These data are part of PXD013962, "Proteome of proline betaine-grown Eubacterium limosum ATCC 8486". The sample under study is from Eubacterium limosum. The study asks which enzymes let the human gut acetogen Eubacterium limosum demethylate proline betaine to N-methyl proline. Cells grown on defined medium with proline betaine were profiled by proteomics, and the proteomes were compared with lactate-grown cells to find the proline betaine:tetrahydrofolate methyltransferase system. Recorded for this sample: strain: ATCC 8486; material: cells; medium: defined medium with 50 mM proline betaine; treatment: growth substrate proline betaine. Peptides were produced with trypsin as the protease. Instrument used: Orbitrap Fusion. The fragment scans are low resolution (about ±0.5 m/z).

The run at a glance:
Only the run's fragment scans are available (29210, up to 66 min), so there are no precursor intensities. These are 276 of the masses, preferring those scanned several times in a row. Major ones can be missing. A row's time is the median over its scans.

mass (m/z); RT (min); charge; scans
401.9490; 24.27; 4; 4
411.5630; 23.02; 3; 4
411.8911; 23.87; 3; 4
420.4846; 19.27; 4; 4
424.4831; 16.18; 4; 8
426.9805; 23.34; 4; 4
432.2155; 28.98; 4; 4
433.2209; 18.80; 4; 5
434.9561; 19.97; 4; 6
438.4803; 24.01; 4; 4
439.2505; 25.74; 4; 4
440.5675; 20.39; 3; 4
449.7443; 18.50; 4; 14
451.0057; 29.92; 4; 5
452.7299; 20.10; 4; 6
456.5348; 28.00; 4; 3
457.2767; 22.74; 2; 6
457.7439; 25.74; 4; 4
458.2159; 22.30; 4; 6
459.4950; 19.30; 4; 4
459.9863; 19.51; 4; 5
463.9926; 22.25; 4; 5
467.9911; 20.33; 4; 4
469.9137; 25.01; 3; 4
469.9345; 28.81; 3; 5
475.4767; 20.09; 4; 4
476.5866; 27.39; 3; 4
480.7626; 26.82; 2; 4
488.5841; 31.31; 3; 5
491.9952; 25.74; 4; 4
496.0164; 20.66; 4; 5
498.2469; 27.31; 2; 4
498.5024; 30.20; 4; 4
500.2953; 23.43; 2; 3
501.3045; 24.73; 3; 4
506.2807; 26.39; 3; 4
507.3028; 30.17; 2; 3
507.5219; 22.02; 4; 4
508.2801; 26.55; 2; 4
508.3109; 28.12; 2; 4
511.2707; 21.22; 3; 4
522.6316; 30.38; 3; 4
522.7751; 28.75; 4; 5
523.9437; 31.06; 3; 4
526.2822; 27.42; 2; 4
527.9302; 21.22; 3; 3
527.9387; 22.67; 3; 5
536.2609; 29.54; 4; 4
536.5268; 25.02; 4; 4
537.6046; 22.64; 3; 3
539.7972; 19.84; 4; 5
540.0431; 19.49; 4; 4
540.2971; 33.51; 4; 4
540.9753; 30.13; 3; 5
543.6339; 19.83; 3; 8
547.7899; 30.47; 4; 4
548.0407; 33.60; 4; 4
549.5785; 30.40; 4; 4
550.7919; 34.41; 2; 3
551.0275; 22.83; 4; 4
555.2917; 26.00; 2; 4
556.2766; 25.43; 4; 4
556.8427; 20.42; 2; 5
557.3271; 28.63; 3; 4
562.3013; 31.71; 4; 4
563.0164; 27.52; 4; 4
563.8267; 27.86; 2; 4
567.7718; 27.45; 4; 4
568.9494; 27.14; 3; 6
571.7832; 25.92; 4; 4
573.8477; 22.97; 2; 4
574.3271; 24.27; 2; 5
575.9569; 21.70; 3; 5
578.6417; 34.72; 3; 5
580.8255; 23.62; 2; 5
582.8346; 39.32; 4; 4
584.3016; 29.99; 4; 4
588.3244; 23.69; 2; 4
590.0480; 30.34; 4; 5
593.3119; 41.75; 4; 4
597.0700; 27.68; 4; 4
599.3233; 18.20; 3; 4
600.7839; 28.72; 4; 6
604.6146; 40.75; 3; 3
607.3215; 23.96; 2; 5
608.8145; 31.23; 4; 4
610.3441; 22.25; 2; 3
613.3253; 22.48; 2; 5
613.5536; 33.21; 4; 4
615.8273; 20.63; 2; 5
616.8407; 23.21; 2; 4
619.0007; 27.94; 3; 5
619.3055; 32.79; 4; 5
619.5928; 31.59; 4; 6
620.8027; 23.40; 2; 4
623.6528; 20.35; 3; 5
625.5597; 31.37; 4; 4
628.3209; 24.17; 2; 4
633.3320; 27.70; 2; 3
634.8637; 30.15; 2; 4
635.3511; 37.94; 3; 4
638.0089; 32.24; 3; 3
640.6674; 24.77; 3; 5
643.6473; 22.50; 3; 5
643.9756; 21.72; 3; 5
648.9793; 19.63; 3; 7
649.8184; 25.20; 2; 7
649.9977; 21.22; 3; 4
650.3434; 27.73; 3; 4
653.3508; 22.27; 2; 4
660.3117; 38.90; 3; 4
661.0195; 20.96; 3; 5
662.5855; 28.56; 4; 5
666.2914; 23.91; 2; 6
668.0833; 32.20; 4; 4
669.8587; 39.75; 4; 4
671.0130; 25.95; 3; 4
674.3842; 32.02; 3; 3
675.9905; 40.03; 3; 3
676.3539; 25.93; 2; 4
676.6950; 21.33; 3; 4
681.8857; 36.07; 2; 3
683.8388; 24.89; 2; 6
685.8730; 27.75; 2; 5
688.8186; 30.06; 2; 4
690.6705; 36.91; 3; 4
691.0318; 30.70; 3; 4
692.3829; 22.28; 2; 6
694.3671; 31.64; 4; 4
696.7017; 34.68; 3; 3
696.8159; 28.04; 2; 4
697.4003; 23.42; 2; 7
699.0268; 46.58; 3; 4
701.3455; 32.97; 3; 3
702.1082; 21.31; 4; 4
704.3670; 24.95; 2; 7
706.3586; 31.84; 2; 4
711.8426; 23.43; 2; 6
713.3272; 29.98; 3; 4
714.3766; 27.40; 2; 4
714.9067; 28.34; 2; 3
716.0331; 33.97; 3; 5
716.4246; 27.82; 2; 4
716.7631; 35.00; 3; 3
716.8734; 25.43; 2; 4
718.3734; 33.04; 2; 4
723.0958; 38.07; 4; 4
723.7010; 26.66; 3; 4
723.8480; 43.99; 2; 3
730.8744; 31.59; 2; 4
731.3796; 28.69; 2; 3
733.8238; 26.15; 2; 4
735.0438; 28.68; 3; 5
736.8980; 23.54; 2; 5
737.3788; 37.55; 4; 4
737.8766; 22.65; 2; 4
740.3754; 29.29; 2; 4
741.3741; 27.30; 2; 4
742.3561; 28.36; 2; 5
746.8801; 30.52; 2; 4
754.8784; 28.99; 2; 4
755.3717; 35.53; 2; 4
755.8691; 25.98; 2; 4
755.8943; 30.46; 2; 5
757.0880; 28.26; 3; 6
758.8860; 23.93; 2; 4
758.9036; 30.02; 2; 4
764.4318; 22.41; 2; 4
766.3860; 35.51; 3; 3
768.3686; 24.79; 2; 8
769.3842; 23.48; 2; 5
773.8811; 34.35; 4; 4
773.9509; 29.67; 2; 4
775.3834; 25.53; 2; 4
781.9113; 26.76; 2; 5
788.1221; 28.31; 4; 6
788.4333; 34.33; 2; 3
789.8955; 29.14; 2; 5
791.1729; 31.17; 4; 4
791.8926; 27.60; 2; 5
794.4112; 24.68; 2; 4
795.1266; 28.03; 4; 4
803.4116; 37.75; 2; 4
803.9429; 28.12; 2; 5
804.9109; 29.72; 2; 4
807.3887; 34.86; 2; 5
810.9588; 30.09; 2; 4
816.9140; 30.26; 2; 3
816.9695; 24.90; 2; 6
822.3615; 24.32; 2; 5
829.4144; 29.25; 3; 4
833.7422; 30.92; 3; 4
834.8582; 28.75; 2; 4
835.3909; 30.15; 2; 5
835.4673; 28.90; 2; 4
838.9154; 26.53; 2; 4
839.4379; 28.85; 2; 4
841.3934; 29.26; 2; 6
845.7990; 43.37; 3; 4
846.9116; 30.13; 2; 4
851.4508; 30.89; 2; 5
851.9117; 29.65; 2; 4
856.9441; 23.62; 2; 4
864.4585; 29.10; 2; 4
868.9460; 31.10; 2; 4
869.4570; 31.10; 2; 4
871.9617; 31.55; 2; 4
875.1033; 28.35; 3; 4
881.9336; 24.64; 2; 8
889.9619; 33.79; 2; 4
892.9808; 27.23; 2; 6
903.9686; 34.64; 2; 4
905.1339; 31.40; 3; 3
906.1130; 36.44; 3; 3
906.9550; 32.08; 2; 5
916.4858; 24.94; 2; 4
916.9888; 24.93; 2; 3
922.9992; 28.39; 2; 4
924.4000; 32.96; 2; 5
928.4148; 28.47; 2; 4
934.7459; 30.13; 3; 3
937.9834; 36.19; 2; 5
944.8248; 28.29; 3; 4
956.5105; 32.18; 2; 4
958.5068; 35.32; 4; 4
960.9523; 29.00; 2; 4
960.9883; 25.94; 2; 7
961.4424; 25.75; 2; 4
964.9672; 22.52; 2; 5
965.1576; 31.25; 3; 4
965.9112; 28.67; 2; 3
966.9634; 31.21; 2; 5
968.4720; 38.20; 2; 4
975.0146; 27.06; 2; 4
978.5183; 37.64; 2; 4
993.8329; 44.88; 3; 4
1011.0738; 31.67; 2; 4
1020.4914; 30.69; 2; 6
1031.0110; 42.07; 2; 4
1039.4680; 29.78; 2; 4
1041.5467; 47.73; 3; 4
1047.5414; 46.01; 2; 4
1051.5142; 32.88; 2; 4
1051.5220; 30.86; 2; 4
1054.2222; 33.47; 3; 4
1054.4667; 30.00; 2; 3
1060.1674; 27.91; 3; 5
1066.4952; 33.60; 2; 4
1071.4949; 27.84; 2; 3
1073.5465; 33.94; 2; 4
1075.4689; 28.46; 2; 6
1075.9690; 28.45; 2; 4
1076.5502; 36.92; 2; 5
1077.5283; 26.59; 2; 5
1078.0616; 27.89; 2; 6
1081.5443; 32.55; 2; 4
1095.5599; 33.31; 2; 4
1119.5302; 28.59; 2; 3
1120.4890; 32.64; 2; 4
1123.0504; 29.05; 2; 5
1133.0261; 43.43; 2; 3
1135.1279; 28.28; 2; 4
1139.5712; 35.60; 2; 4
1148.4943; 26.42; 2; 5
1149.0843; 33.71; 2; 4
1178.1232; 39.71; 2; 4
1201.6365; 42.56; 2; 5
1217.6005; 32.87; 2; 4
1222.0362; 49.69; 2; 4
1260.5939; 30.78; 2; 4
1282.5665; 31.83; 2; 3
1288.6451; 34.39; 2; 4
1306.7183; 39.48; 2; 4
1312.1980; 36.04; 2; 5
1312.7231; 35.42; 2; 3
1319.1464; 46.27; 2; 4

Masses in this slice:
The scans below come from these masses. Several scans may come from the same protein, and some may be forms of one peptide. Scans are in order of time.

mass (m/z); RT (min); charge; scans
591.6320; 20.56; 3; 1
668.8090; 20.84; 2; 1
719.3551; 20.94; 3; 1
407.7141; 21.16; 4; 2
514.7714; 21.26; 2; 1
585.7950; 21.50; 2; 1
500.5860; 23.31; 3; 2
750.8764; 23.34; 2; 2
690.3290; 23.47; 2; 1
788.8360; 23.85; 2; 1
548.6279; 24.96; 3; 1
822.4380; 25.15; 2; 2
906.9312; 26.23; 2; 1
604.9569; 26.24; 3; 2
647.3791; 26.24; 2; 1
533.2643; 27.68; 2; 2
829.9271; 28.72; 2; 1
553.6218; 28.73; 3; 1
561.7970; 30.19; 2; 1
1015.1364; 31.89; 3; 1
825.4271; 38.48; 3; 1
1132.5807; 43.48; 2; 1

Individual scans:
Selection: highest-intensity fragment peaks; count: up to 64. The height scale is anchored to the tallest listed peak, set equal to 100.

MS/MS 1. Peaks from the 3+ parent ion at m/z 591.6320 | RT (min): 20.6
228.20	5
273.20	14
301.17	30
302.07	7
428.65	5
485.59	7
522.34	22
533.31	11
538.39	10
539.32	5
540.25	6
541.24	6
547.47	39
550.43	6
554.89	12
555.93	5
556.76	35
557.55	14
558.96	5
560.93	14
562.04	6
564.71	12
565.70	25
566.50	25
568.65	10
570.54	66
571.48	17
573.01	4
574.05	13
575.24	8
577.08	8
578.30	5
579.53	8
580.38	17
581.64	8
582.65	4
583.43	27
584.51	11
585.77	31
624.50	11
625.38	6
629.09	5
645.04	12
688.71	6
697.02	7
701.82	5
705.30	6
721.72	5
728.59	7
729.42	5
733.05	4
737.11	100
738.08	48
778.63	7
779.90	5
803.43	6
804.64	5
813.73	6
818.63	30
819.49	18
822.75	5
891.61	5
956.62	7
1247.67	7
Ion assignments: [(803.43, "y8"), (1247.67, "y12"), (624.50, "y12++"), (737.11, "y14++"), (818.63, "y15++"), (301.17, "b2"), (564.71, "b10++"), (645.04, "b11++"), (778.63, "b14++"), (273.20, "a2"), (585.77, "p-H2O+++")]
Call: HYPKPM[Oxidation]ISSAC[Carbamidomethyl]PAVAK
ID confidence: 0.99
From: Fe-S cluster protein (B2M23_11900, A0AAC9W3T2)

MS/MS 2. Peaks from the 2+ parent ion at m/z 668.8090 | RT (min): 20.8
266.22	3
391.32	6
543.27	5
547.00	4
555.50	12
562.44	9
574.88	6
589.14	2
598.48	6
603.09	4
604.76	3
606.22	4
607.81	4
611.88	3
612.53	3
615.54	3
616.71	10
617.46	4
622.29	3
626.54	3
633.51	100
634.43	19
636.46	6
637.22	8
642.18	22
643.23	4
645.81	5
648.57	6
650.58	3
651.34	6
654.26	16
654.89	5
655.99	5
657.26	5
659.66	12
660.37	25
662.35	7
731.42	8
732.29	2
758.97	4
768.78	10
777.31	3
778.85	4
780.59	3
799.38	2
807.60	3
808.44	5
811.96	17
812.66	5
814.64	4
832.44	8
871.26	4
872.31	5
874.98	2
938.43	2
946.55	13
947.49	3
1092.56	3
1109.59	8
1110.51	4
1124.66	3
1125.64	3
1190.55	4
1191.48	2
Ion assignments: [(543.27, "y4"), (731.42, "y6"), (832.44, "y7"), (946.55, "y8"), (1109.59, "y9"), (555.50, "y9++"), (611.88, "y10++"), (391.32, "b3"), (1190.55, "b10"), (1092.56, "y9-NH3"), (777.31, "b7-NH3"), (659.66, "p-H2O++"), (732.29, "y6 isotope"), (947.49, "y8 isotope"), (1110.51, "y9 isotope"), (1191.48, "b10 isotope")]
Call: NLYNTGMMHQK
ID confidence: 0.99
From: Fe-S cluster protein (B2M23_11900, A0AAC9W3T2)

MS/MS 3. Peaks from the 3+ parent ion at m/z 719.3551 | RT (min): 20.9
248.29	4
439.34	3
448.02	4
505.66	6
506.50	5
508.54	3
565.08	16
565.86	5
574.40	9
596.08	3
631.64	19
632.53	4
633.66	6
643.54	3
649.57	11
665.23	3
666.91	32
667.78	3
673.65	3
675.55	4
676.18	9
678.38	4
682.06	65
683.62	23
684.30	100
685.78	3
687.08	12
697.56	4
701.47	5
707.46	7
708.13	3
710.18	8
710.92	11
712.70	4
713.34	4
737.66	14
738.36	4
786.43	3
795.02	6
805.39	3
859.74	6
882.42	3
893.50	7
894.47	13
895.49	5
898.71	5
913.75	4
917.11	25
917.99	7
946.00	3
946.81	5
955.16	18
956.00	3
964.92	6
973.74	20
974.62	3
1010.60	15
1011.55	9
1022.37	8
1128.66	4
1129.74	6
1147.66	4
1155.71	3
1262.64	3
Ion assignments: [(248.29, "y2"), (1010.60, "y9"), (1147.66, "y10"), (574.40, "y10++"), (687.08, "y12++"), (737.66, "y13++"), (795.02, "y14++"), (917.11, "y16++"), (973.74, "y17++"), (649.57, "y17+++"), (1022.37, "y18++"), (682.06, "y18+++"), (439.34, "b4"), (955.16, "b17++"), (1011.55, "y9 isotope")]
Call: LPIDEDTPKHPTNTYGETK
ID confidence: 0.99
From: UDP-glucose 4-epimerase (B2M23_17040, A0AAC9W3X6)

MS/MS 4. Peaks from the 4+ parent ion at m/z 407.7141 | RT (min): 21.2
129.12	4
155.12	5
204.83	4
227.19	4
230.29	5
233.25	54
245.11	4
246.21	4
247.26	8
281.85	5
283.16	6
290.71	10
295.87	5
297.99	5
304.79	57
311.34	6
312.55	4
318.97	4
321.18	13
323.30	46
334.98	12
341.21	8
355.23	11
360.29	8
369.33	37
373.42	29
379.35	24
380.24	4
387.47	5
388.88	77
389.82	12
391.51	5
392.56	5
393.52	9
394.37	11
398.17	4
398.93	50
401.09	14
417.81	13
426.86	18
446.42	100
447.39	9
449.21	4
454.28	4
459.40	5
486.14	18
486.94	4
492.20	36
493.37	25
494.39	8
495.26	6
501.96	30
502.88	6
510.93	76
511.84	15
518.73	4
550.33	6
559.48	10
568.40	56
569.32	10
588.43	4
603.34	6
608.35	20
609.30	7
Ion assignments: [(459.40, "y4"), (588.43, "y5"), (323.30, "y6++"), (388.88, "y7++"), (446.42, "y8++"), (510.93, "y9++"), (568.40, "y10++"), (379.35, "y10+++"), (155.12, "b2"), (283.16, "b3"), (608.35, "b6"), (304.79, "b6++"), (369.33, "b7++"), (426.86, "b8++"), (360.29, "b7-H2O++"), (417.81, "b8-H2O++"), (492.20, "b9++ or y13+++"), (609.30, "b6 isotope")]
Call: GPKPLDEDMGEAIKK
ID confidence: 0.99
From: Fe-S cluster protein (B2M23_11900, A0AAC9W3T2)

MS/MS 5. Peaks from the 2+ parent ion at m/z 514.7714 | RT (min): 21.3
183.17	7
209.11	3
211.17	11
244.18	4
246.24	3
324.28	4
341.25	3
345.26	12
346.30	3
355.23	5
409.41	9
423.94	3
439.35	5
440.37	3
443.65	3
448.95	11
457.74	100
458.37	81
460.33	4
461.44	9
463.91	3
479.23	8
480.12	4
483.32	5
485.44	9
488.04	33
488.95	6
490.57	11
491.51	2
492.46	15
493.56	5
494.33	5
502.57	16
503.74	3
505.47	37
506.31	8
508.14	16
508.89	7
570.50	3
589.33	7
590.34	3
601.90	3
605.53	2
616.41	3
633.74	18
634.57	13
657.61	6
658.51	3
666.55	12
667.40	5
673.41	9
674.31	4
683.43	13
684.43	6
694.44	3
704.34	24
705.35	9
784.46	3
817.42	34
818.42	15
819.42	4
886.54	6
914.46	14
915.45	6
Ion assignments: [(244.18, "y2"), (345.26, "y3"), (460.33, "y4"), (589.33, "y5"), (704.34, "y6"), (817.42, "y7"), (409.41, "y7++"), (914.46, "y8"), (457.74, "y8++"), (211.17, "b2"), (324.28, "b3"), (439.35, "b4"), (683.43, "b6"), (784.46, "b7"), (448.95, "y8-H2O++"), (183.17, "a2"), (505.47, "p-H2O++"), (590.34, "y5 isotope"), (684.43, "b6 isotope"), (705.35, "y6 isotope"), (818.42, "y7 isotope"), (915.45, "y8 isotope")]
Call: LPIDEDTPK isolated at M+1
ID confidence: 0.99
From: UDP-glucose 4-epimerase (B2M23_17040, A0AAC9W3X6)

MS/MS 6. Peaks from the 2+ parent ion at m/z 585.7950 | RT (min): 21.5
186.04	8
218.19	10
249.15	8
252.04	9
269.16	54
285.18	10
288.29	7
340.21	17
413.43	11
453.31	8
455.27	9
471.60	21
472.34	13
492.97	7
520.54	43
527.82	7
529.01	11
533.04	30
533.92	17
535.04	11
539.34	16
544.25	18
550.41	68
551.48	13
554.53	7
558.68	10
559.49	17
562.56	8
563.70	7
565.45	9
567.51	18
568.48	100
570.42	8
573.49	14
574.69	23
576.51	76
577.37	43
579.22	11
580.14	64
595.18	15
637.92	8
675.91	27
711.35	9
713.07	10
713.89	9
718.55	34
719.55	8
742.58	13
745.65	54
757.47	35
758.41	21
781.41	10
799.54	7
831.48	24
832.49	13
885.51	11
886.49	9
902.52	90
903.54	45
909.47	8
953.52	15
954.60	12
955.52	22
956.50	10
Ion assignments: [(218.19, "y2"), (718.55, "y6"), (831.48, "y7"), (902.52, "y8"), (520.54, "y9++"), (269.16, "b2"), (340.21, "b3"), (453.31, "b4"), (711.35, "b6"), (953.52, "b8"), (885.51, "y8-NH3"), (576.51, "p-H2O++"), (719.55, "y6 isotope"), (832.49, "y7 isotope"), (903.54, "y8 isotope"), (954.60, "b8 isotope")]
Call: MHAIEELEAK
ID confidence: 0.99
From: Fe-S cluster protein (B2M23_11900, A0AAC9W3T2)

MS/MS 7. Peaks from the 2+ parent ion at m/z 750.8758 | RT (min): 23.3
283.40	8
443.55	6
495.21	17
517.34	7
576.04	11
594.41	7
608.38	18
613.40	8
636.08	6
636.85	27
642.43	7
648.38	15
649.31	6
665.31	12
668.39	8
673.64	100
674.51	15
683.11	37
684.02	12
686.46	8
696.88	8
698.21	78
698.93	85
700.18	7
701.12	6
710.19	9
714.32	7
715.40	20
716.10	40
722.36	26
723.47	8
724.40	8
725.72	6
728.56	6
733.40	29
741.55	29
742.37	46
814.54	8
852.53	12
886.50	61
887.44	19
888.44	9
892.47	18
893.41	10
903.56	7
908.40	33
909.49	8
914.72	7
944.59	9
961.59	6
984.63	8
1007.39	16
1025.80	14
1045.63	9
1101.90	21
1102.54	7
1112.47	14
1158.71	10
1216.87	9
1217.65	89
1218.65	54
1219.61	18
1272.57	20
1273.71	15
Ion assignments: [(517.34, "y5"), (648.38, "y6"), (892.47, "y8"), (1007.39, "y9"), (1217.65, "y11"), (673.64, "y12++"), (722.36, "y13++"), (283.40, "b3"), (608.38, "b6"), (852.53, "b8"), (1102.54, "y10-H2O"), (741.55, "p-H2O++"), (649.31, "y6 isotope"), (893.41, "y8 isotope"), (1218.65, "y11 isotope")]
Call: GPKPLDEDMGEAIK isolated at M+1
ID confidence: 0.99
From: Fe-S cluster protein (B2M23_11900, A0AAC9W3T2)

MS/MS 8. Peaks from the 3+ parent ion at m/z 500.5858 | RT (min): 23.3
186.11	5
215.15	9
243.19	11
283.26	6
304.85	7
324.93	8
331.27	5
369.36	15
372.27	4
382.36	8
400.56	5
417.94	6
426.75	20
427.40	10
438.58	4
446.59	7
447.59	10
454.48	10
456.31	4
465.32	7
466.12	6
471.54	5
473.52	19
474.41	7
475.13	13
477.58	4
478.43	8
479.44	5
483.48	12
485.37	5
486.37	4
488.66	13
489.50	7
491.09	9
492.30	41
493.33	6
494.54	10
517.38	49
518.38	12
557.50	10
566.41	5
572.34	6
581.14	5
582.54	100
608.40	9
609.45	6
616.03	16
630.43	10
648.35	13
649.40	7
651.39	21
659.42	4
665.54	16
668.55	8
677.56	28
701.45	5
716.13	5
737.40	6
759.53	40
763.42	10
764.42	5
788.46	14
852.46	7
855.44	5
Against scan 4, the neutral mass is about 128.09 Da lighter. Shared peaks include that scan's b3, b6, b7++ and b8++. Moved by the same mass, divided by the ion's charge: that scan's y4 to 331.27 (y3 here), y7++ to 324.93 (y6++ here), y8++ to 382.36 (y7++ here).
Ion assignments: [(331.27, "y3"), (517.38, "y5"), (648.35, "y6"), (324.93, "y6++"), (763.42, "y7"), (382.36, "y7++"), (283.26, "b3"), (608.40, "b6"), (737.40, "b7"), (369.36, "b7++"), (852.46, "b8"), (426.75, "b8++"), (492.30, "b9++"), (677.56, "b13++"), (243.19, "y2-NH3"), (630.43, "y6-H2O"), (483.48, "b9-H2O++"), (668.55, "b13-H2O++"), (518.38, "y5 isotope"), (649.40, "y6 isotope"), (764.42, "y7 isotope")]
Call: GPKPLDEDMGEAIK
ID confidence: 0.99
From: Fe-S cluster protein (B2M23_11900, A0AAC9W3T2)

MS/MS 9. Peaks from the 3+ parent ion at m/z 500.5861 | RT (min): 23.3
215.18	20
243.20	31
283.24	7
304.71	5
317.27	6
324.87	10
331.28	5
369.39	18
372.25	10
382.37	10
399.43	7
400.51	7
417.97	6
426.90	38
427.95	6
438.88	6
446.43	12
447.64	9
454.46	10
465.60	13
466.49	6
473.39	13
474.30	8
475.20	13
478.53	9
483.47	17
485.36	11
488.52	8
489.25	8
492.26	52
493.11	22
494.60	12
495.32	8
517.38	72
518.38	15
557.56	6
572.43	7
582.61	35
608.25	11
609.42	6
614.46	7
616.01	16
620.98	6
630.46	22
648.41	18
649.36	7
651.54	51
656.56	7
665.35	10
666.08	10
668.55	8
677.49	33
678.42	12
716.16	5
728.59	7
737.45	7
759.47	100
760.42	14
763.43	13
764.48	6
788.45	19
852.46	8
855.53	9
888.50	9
The same precursor as scan 8 and at about the same time. Shared peaks include scan 8's b9++, b13++, y3, y5, y6, y6++, y7 and y7++.
Ion assignments: [(331.28, "y3"), (517.38, "y5"), (648.41, "y6"), (324.87, "y6++"), (763.43, "y7"), (382.37, "y7++"), (283.24, "b3"), (608.25, "b6"), (304.71, "b6++"), (737.45, "b7"), (369.39, "b7++"), (852.46, "b8"), (426.90, "b8++"), (492.26, "b9++"), (620.98, "b12++"), (677.49, "b13++"), (243.20, "y2-NH3"), (630.46, "y6-H2O"), (483.47, "b9-H2O++"), (518.38, "y5 isotope"), (649.36, "y6 isotope"), (764.48, "y7 isotope")]
Call: GPKPLDEDMGEAIK
ID confidence: 0.99
From: Fe-S cluster protein (B2M23_11900, A0AAC9W3T2)

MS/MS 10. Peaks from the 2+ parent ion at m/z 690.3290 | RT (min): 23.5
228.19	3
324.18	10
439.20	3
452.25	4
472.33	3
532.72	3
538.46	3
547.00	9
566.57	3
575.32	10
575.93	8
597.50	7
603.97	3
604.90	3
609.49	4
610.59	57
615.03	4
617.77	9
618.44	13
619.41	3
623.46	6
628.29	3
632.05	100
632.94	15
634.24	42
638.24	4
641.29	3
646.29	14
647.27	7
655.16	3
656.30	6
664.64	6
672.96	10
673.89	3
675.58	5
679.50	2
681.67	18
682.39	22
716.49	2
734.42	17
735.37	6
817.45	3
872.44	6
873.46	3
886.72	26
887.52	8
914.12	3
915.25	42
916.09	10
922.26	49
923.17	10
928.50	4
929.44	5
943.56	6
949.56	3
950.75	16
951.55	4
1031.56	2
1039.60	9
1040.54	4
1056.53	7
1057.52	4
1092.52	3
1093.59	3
Ion assignments: [(734.42, "y7"), (928.50, "y9"), (1056.53, "y10"), (324.18, "b2"), (452.25, "b3"), (646.29, "b5"), (872.44, "b7"), (929.44, "b8"), (1092.52, "b9"), (547.00, "b9++"), (575.32, "b10++"), (632.05, "b11++"), (716.49, "y7-H2O"), (1039.60, "y10-NH3"), (628.29, "b5-H2O"), (618.44, "a5"), (681.67, "p-H2O++"), (647.27, "b5 isotope"), (735.37, "y7 isotope"), (873.46, "b7 isotope"), (1040.54, "y10-NH3 isotope"), (1057.52, "y10 isotope"), (1093.59, "b9 isotope")]
Call: WHQGHPEGYGLV
ID confidence: 0.99
From: UDP-glucose 4-epimerase (B2M23_17040, A0AAC9W3X6)

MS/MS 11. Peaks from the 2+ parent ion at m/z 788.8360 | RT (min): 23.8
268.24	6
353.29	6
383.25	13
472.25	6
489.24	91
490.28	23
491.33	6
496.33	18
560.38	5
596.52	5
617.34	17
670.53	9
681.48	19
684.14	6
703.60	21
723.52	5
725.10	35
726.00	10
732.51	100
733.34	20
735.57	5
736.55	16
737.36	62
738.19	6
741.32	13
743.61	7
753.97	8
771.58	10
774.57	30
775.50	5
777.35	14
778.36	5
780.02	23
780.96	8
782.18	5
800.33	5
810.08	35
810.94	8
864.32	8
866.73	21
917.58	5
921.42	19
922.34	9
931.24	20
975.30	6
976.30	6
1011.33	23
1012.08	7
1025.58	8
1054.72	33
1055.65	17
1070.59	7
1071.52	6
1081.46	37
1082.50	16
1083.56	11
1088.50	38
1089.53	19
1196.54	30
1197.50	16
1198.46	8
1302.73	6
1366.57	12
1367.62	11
Ion assignments: [(489.24, "y4"), (560.38, "y5"), (617.34, "y6"), (777.35, "y7"), (864.32, "y8"), (921.42, "y9"), (1081.46, "y10"), (1196.54, "y11"), (1366.57, "y13"), (732.51, "y14++"), (268.24, "b3"), (496.33, "b5"), (800.33, "b8"), (1088.50, "b11"), (472.25, "y4-NH3"), (723.52, "y14-H2O++"), (1070.59, "b11-H2O"), (353.29, "a4"), (780.02, "p-H2O++"), (490.28, "y4 isotope"), (778.36, "y7 isotope"), (922.34, "y9 isotope"), (1082.50, "y10 isotope"), (1089.53, "b11 isotope"), (1197.50, "y11 isotope"), (1367.62, "y13 isotope")]
Call: LPGLDC[Carbamidomethyl]GSC[Carbamidomethyl]GAPGC[Carbamidomethyl]R
ID confidence: 0.99
From: Fe-S cluster protein (B2M23_11900, A0AAC9W3T2)

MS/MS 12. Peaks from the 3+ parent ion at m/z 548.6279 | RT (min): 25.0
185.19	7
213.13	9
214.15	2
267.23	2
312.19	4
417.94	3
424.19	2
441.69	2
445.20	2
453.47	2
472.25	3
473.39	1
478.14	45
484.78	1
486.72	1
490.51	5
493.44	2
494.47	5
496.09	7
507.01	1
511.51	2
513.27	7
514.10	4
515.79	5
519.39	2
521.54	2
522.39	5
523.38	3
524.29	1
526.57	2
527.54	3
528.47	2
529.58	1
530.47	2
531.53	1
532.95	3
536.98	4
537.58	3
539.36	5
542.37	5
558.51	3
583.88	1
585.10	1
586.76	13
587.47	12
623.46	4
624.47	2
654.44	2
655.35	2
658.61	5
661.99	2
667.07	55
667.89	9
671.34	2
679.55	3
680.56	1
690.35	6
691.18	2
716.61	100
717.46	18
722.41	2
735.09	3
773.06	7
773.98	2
Ion assignments: [(654.44, "y6"), (494.47, "y9++"), (586.76, "y12++"), (667.07, "y13++"), (716.61, "y14++"), (478.14, "y14+++"), (773.06, "y15++"), (213.13, "b2"), (312.19, "b3"), (472.25, "b4"), (185.19, "a2")]
Call: VLVC[Carbamidomethyl]GGAGYIGSHVVR
ID confidence: 0.99
From: UDP-glucose 4-epimerase (B2M23_17040, A0AAC9W3X6)

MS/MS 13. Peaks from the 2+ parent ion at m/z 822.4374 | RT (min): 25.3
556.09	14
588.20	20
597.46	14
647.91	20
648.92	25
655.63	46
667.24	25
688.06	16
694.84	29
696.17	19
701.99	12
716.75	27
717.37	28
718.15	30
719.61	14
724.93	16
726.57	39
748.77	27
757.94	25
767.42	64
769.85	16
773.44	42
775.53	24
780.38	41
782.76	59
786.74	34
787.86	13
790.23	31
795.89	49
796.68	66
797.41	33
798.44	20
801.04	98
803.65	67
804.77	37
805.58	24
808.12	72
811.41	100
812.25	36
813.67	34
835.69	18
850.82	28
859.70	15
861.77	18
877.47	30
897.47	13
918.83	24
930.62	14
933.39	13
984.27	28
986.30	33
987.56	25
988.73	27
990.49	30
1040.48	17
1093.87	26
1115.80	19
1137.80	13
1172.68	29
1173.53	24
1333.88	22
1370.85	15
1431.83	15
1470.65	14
Ion assignments: [(597.46, "y5"), (767.42, "y7"), (930.62, "y8"), (987.56, "y9"), (1115.80, "y11"), (1172.68, "y12"), (1431.83, "y14"), (877.47, "b9"), (990.49, "b10"), (1370.85, "b14"), (1040.48, "y10-H2O"), (813.67, "p-H2O++"), (1173.53, "y12 isotope")]
Call: VLVC[Carbamidomethyl]GGAGYIGSHVVR
ID confidence: 0.99
From: UDP-glucose 4-epimerase (B2M23_17040, A0AAC9W3X6)

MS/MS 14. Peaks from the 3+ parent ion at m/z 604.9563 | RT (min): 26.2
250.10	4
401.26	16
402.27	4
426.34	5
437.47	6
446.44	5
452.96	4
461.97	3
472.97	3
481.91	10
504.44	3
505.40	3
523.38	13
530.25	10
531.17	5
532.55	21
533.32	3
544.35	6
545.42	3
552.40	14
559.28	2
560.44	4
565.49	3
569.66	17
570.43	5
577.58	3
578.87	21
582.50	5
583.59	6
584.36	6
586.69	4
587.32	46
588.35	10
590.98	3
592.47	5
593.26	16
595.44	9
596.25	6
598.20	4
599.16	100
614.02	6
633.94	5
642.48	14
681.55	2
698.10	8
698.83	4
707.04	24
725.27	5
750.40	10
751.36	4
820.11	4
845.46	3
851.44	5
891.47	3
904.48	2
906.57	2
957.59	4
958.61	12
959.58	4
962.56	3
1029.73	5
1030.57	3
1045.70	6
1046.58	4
Ion assignments: [(401.26, "y3"), (530.25, "y4"), (587.32, "y5"), (750.40, "y6"), (851.44, "y7"), (461.97, "y8++"), (891.47, "b8"), (446.44, "b8++"), (962.56, "b9"), (481.91, "b9++"), (532.55, "b10++"), (614.02, "b11++"), (642.48, "b12++"), (707.04, "b13++"), (523.38, "b10-H2O++"), (599.16, "p-H2O+++"), (402.27, "y3 isotope"), (588.35, "y5 isotope"), (751.36, "y6 isotope")]
Call: HFIFSSTAATYGEPER
ID confidence: 0.99
From: UDP-glucose 4-epimerase (B2M23_17040, A0AAC9W3X6)

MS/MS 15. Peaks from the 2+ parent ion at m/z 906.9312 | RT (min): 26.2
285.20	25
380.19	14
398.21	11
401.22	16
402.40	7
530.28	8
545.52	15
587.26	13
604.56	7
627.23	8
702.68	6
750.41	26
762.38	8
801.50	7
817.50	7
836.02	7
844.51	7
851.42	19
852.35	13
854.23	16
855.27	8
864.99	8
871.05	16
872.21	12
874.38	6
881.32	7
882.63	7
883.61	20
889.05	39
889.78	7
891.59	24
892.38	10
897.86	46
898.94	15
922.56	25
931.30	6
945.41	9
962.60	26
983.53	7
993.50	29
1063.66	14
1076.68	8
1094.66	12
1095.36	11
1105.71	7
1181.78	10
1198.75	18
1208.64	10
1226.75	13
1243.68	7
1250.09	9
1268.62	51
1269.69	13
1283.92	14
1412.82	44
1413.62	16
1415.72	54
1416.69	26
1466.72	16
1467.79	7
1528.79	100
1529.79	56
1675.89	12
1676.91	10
The same neutral mass as scan 14, in a different charge state and at about the same time. Shared peaks include scan 14's b8, b9, y3, y4, y5, y6 and y7.
Ion assignments: [(401.22, "y3"), (530.28, "y4"), (587.26, "y5"), (750.41, "y6"), (851.42, "y7"), (922.56, "y8"), (993.50, "y9"), (1094.66, "y10"), (1181.78, "y11"), (1268.62, "y12"), (1415.72, "y13"), (1528.79, "y14"), (1675.89, "y15"), (285.20, "b2"), (398.21, "b3"), (545.52, "b4"), (891.59, "b8"), (962.60, "b9"), (1063.66, "b10"), (1226.75, "b11"), (1412.82, "b13"), (1076.68, "y10-H2O"), (380.19, "b3-H2O"), (874.38, "b8-NH3"), (1208.64, "b11-H2O"), (897.86, "p-H2O++"), (852.35, "y7 isotope"), (1269.69, "y12 isotope"), (1416.69, "y13 isotope"), (1529.79, "y14 isotope"), (1676.91, "y15 isotope")]
Call: HFIFSSTAATYGEPER
ID confidence: 0.99
From: UDP-glucose 4-epimerase (B2M23_17040, A0AAC9W3X6)

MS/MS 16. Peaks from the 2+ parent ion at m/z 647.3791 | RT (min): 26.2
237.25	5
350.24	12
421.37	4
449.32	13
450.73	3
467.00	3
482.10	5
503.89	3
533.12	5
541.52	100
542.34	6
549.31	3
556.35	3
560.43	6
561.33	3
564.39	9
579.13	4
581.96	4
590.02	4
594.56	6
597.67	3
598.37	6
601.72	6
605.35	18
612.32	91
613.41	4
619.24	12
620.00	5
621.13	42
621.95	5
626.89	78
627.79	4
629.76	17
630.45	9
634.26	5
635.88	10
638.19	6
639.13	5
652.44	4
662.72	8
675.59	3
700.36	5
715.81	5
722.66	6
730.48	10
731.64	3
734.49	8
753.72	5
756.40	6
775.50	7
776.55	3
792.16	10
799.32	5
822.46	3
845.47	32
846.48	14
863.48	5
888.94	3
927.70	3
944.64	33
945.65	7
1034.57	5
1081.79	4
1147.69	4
Ion assignments: [(560.43, "y5"), (730.48, "y7"), (845.47, "y8"), (944.64, "y9"), (541.52, "y10++"), (350.24, "b3"), (449.32, "b4"), (564.39, "b5"), (734.49, "b7"), (1034.57, "b10"), (1147.69, "b11"), (421.37, "a4"), (731.64, "y7 isotope"), (846.48, "y8 isotope"), (945.65, "y9 isotope")]
Call: VLHVDGISNVIK
ID confidence: 0.99
From: Fe-S cluster protein (B2M23_11900, A0AAC9W3T2)

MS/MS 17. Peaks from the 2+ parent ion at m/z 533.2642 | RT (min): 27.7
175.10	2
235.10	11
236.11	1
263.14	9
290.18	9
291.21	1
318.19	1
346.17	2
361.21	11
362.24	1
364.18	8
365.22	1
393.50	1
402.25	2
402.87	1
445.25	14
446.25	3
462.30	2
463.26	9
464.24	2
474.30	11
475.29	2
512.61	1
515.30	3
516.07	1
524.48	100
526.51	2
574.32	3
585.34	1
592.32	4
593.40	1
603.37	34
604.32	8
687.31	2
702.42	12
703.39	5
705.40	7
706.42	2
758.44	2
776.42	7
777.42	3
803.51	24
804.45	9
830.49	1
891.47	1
Ion assignments: [(290.18, "y2"), (361.21, "y3"), (474.30, "y4"), (603.37, "y5"), (702.42, "y6"), (803.51, "y7"), (402.25, "y7++"), (263.14, "b2"), (364.18, "b3"), (463.26, "b4"), (592.32, "b5"), (705.40, "b6"), (776.42, "b7"), (891.47, "b8"), (445.25, "b4-H2O"), (574.32, "b5-H2O"), (687.31, "b6-H2O"), (235.10, "a2"), (524.48, "p-H2O++"), (362.24, "y3 isotope"), (365.22, "b3 isotope"), (446.25, "b4-H2O isotope"), (464.24, "b4 isotope"), (475.29, "y4 isotope"), (593.40, "b5 isotope"), (604.32, "y5 isotope"), (703.39, "y6 isotope"), (706.42, "b6 isotope"), (777.42, "b7 isotope"), (804.45, "y7 isotope")]
Call: DFTVEIADR
ID confidence: 0.99
From: UDP-glucose 4-epimerase (B2M23_17040, A0AAC9W3X6)

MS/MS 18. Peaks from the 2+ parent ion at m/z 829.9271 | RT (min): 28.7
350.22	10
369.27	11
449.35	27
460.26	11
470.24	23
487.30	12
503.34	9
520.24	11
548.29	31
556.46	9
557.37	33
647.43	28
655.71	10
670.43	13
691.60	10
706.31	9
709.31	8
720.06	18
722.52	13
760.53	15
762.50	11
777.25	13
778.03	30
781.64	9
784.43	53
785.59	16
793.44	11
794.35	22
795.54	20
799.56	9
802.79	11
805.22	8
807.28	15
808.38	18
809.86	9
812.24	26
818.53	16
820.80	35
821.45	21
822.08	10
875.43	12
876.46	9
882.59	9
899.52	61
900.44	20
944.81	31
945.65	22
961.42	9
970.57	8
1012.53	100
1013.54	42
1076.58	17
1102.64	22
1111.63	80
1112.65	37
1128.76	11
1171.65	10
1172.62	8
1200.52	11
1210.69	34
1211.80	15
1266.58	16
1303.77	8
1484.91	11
Ion assignments: [(369.27, "y3"), (470.24, "y4"), (557.37, "y5"), (670.43, "y6"), (784.43, "y7"), (899.52, "y8"), (1012.53, "y9"), (1111.63, "y10"), (556.46, "y10++"), (1210.69, "y11"), (720.06, "y13++"), (350.22, "b3"), (449.35, "b4"), (548.29, "b5"), (647.43, "b6"), (760.53, "b7"), (875.43, "b8"), (1102.64, "b10"), (1484.91, "b14"), (1171.65, "b11-H2O"), (520.24, "a5"), (820.80, "p-H2O++"), (785.59, "y7 isotope"), (900.44, "y8 isotope"), (1013.54, "y9 isotope"), (1112.65, "y10 isotope"), (1211.80, "y11 isotope")]
Call: GYEVVVLDNLSTGHR
ID confidence: 0.99
From: UDP-glucose 4-epimerase (B2M23_17040, A0AAC9W3X6)

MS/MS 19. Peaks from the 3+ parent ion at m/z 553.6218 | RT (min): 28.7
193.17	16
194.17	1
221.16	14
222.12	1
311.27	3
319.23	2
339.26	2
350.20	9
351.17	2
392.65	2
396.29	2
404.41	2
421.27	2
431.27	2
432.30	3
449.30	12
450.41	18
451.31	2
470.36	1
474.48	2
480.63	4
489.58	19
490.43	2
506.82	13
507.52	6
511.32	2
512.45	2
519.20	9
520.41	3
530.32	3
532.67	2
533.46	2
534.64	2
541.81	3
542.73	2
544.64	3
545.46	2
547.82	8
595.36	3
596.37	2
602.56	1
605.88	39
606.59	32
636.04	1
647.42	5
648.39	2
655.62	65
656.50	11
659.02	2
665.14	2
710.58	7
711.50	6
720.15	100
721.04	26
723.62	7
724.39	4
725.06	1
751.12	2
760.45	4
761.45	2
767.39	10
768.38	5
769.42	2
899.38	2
Same neutral mass as scan 18, in a different charge state and at about the same time. Recurring here: scan 18's b3, b4, b6, b7 and y13++.
Ion assignments: [(450.41, "y8++"), (506.82, "y9++"), (605.88, "y11++"), (655.62, "y12++"), (720.15, "y13++"), (221.16, "b2"), (350.20, "b3"), (449.30, "b4"), (647.42, "b6"), (760.45, "b7"), (595.36, "b11++"), (767.39, "y7-NH3"), (530.32, "b5-H2O"), (193.17, "a2"), (421.27, "a4"), (351.17, "b3 isotope"), (648.39, "b6 isotope"), (761.45, "b7 isotope"), (768.38, "y7-NH3 isotope")]
Call: GYEVVVLDNLSTGHR
ID confidence: 0.99
From: UDP-glucose 4-epimerase (B2M23_17040, A0AAC9W3X6)

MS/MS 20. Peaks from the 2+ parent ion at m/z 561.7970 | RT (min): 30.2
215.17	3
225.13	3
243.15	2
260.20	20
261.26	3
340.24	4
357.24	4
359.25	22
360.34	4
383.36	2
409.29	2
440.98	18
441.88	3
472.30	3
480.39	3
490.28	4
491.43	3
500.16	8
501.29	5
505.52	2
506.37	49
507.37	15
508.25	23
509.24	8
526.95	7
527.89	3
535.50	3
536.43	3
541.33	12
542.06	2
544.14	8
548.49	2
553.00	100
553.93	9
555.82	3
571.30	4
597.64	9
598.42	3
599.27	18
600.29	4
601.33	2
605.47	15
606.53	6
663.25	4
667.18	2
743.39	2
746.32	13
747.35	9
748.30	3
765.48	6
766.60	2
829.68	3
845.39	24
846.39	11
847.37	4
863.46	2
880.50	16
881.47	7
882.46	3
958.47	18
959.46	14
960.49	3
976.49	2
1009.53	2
Ion assignments: [(260.20, "y2"), (359.25, "y3"), (506.37, "y4"), (605.47, "y5"), (765.48, "y6"), (880.50, "y7"), (440.98, "y7++"), (976.49, "b8"), (225.13, "b2-H2O"), (340.24, "b3-H2O"), (500.16, "b4-H2O"), (599.27, "b5-H2O"), (746.32, "b6-H2O"), (845.39, "b7-H2O"), (958.47, "b8-H2O"), (215.17, "a2"), (553.00, "p-H2O++"), (360.34, "y3 isotope"), (507.37, "y4 isotope"), (600.29, "b5-H2O isotope"), (606.53, "y5 isotope"), (766.60, "y6 isotope"), (846.39, "b7-H2O isotope"), (881.47, "y7 isotope")]
Call: EIDC[Carbamidomethyl]VFVLK
ID confidence: 0.99
From: Fe-S cluster protein (B2M23_11900, A0AAC9W3T2)

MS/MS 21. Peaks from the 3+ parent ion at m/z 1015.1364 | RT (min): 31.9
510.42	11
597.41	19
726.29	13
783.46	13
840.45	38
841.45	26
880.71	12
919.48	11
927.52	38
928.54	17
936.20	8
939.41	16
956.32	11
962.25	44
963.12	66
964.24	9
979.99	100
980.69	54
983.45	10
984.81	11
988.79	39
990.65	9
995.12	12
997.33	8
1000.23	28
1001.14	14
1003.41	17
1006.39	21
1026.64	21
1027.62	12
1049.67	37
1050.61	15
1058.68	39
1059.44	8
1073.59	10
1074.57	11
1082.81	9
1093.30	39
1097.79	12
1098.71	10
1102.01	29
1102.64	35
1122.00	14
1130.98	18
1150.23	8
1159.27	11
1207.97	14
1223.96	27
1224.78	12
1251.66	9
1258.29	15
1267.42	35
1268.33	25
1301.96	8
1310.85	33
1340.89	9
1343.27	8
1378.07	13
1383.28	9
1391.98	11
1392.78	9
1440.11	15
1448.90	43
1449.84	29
Ion assignments: [(510.42, "y4"), (597.41, "y5"), (783.46, "y7"), (840.45, "y8"), (927.52, "y9"), (1026.64, "y10"), (1097.79, "y11"), (980.69, "b9"), (880.71, "b17++"), (1058.68, "b20++"), (1102.01, "b21++"), (1130.98, "b22++"), (1159.27, "b23++"), (1223.96, "b24++"), (1267.42, "b25++"), (1310.85, "b26++"), (1448.90, "b28++"), (1251.66, "b12-NH3"), (1000.23, "b19-H2O++"), (1049.67, "b20-H2O++"), (1093.30, "b21-H2O++"), (1150.23, "b23-H2O++"), (1258.29, "b25-H2O++"), (1383.28, "b27-H2O++"), (841.45, "y8 isotope"), (928.54, "y9 isotope"), (1027.62, "y10 isotope"), (1098.71, "y11 isotope")]
Call: TVEVEDGIHNSSAEGFSWAVSGGESSYLK isolated at M+1
ID confidence: 0.95
From: Fe-S cluster protein (B2M23_11900, A0AAC9W3T2)

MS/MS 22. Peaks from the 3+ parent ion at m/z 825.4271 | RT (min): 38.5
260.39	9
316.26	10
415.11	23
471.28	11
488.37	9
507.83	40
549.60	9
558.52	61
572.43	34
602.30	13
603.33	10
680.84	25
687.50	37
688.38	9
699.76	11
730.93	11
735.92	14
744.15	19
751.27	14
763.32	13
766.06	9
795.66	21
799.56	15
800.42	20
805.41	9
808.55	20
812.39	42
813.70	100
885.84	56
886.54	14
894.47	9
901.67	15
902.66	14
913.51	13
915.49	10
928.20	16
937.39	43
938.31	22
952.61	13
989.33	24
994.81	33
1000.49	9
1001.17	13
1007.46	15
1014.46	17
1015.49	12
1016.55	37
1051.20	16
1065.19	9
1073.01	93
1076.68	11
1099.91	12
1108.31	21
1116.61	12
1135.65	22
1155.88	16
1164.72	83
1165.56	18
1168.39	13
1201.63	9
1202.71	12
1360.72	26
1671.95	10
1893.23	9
Ion assignments: [(572.43, "y6"), (687.50, "y7"), (800.42, "y8"), (901.67, "y9"), (1135.65, "y11"), (937.39, "y18++"), (488.37, "b5"), (602.30, "b6"), (812.39, "b8"), (744.15, "b14++"), (894.47, "b17++"), (1073.01, "b21++"), (1108.31, "b22++"), (1164.72, "b23++"), (730.93, "y14-H2O++"), (928.20, "y18-H2O++"), (1155.88, "b23-H2O++"), (688.38, "y7 isotope")]
Call: ATEVSNPLPSDDLFSTIDGAIAIK
ID confidence: 0.90
From: Fe-S cluster protein (B2M23_11900, A0AAC9W3T2)

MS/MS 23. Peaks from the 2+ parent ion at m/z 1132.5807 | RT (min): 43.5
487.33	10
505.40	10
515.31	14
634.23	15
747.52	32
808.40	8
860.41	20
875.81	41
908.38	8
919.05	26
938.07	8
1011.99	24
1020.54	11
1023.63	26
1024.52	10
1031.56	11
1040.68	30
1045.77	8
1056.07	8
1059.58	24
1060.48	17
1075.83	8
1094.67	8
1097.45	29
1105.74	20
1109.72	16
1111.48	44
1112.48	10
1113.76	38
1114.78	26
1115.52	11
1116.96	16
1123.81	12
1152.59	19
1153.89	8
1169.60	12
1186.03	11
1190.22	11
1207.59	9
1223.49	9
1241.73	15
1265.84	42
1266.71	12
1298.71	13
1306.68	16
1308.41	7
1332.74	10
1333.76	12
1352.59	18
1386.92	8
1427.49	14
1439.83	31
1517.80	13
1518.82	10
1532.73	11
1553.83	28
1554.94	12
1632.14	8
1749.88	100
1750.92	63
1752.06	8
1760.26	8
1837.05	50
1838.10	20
Ion assignments: [(505.40, "y4"), (634.23, "y5"), (747.52, "y6"), (860.41, "y7"), (1023.63, "y8"), (1152.59, "y9"), (1265.84, "y10"), (1352.59, "y11"), (1439.83, "y12"), (1553.83, "y13"), (1749.88, "y15"), (875.81, "y15++"), (1837.05, "y16"), (919.05, "y16++"), (1011.99, "y17++"), (1040.68, "y18++"), (1097.45, "y19++"), (515.31, "b5"), (1241.73, "b12"), (1517.80, "b14"), (808.40, "b8-NH3"), (1094.67, "b11-H2O"), (487.33, "a5 or y4-H2O"), (1123.81, "p-H2O++"), (1024.52, "y8 isotope"), (1266.71, "y10 isotope"), (1518.82, "b14 isotope"), (1554.94, "y13 isotope"), (1750.92, "y15 isotope"), (1838.10, "y16 isotope")]
Call: ALGWSPVNSSLEYIIETAWK
ID confidence: 0.99
From: UDP-glucose 4-epimerase (B2M23_17040, A0AAC9W3X6)

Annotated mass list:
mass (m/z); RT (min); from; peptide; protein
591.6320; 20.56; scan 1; HYPKPM[Oxidation]ISSAC[Carbamidomethyl]PAVAK; Fe-S cluster protein (A0AAC9W3T2)
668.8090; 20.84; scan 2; NLYNTGMMHQK; Fe-S cluster protein (A0AAC9W3T2)
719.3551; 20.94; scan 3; LPIDEDTPKHPTNTYGETK; UDP-glucose 4-epimerase (A0AAC9W3X6)
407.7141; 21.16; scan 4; GPKPLDEDMGEAIKK; Fe-S cluster protein (A0AAC9W3T2)
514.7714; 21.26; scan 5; LPIDEDTPK isolated at M+1; UDP-glucose 4-epimerase (A0AAC9W3X6)
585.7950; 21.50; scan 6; MHAIEELEAK; Fe-S cluster protein (A0AAC9W3T2)
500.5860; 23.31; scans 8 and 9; GPKPLDEDMGEAIK; Fe-S cluster protein (A0AAC9W3T2)
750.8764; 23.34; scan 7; GPKPLDEDMGEAIK isolated at M+1; Fe-S cluster protein (A0AAC9W3T2)
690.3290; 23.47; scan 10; WHQGHPEGYGLV; UDP-glucose 4-epimerase (A0AAC9W3X6)
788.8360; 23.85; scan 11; LPGLDC[Carbamidomethyl]GSC[Carbamidomethyl]GAPGC[Carbamidomethyl]R; Fe-S cluster protein (A0AAC9W3T2)
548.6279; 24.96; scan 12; VLVC[Carbamidomethyl]GGAGYIGSHVVR; UDP-glucose 4-epimerase (A0AAC9W3X6)
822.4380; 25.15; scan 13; VLVC[Carbamidomethyl]GGAGYIGSHVVR; UDP-glucose 4-epimerase (A0AAC9W3X6)
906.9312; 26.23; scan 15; HFIFSSTAATYGEPER; UDP-glucose 4-epimerase (A0AAC9W3X6)
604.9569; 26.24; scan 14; HFIFSSTAATYGEPER; UDP-glucose 4-epimerase (A0AAC9W3X6)
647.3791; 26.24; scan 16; VLHVDGISNVIK; Fe-S cluster protein (A0AAC9W3T2)
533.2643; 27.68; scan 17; DFTVEIADR; UDP-glucose 4-epimerase (A0AAC9W3X6)
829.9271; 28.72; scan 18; GYEVVVLDNLSTGHR; UDP-glucose 4-epimerase (A0AAC9W3X6)
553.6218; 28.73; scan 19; GYEVVVLDNLSTGHR; UDP-glucose 4-epimerase (A0AAC9W3X6)
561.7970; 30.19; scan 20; EIDC[Carbamidomethyl]VFVLK; Fe-S cluster protein (A0AAC9W3T2)
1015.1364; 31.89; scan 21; TVEVEDGIHNSSAEGFSWAVSGGESSYLK isolated at M+1; Fe-S cluster protein (A0AAC9W3T2)
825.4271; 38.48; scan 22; ATEVSNPLPSDDLFSTIDGAIAIK; Fe-S cluster protein (A0AAC9W3T2)
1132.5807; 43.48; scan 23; ALGWSPVNSSLEYIIETAWK; UDP-glucose 4-epimerase (A0AAC9W3X6)

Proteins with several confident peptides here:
- Scans 1, 2, 4, 6, 7, 8, 9, 11, 16, 20, 21 and 22: 10 peptides of Fe-S cluster protein (B2M23_11900, A0AAC9W3T2). These scans cover residues 130-145, 199-222, 234-262, 266-277, 341-351, 358-397 and 410-418 of its 452 residues.
- Scans 3, 5, 10, 12, 13, 14, 15, 17, 18, 19 and 23: 8 peptides of UDP-glucose 4-epimerase (B2M23_17040, A0AAC9W3X6). These scans cover residues 3-18, 24-38, 111-145, 273-281 and 299-330 of its 330 residues.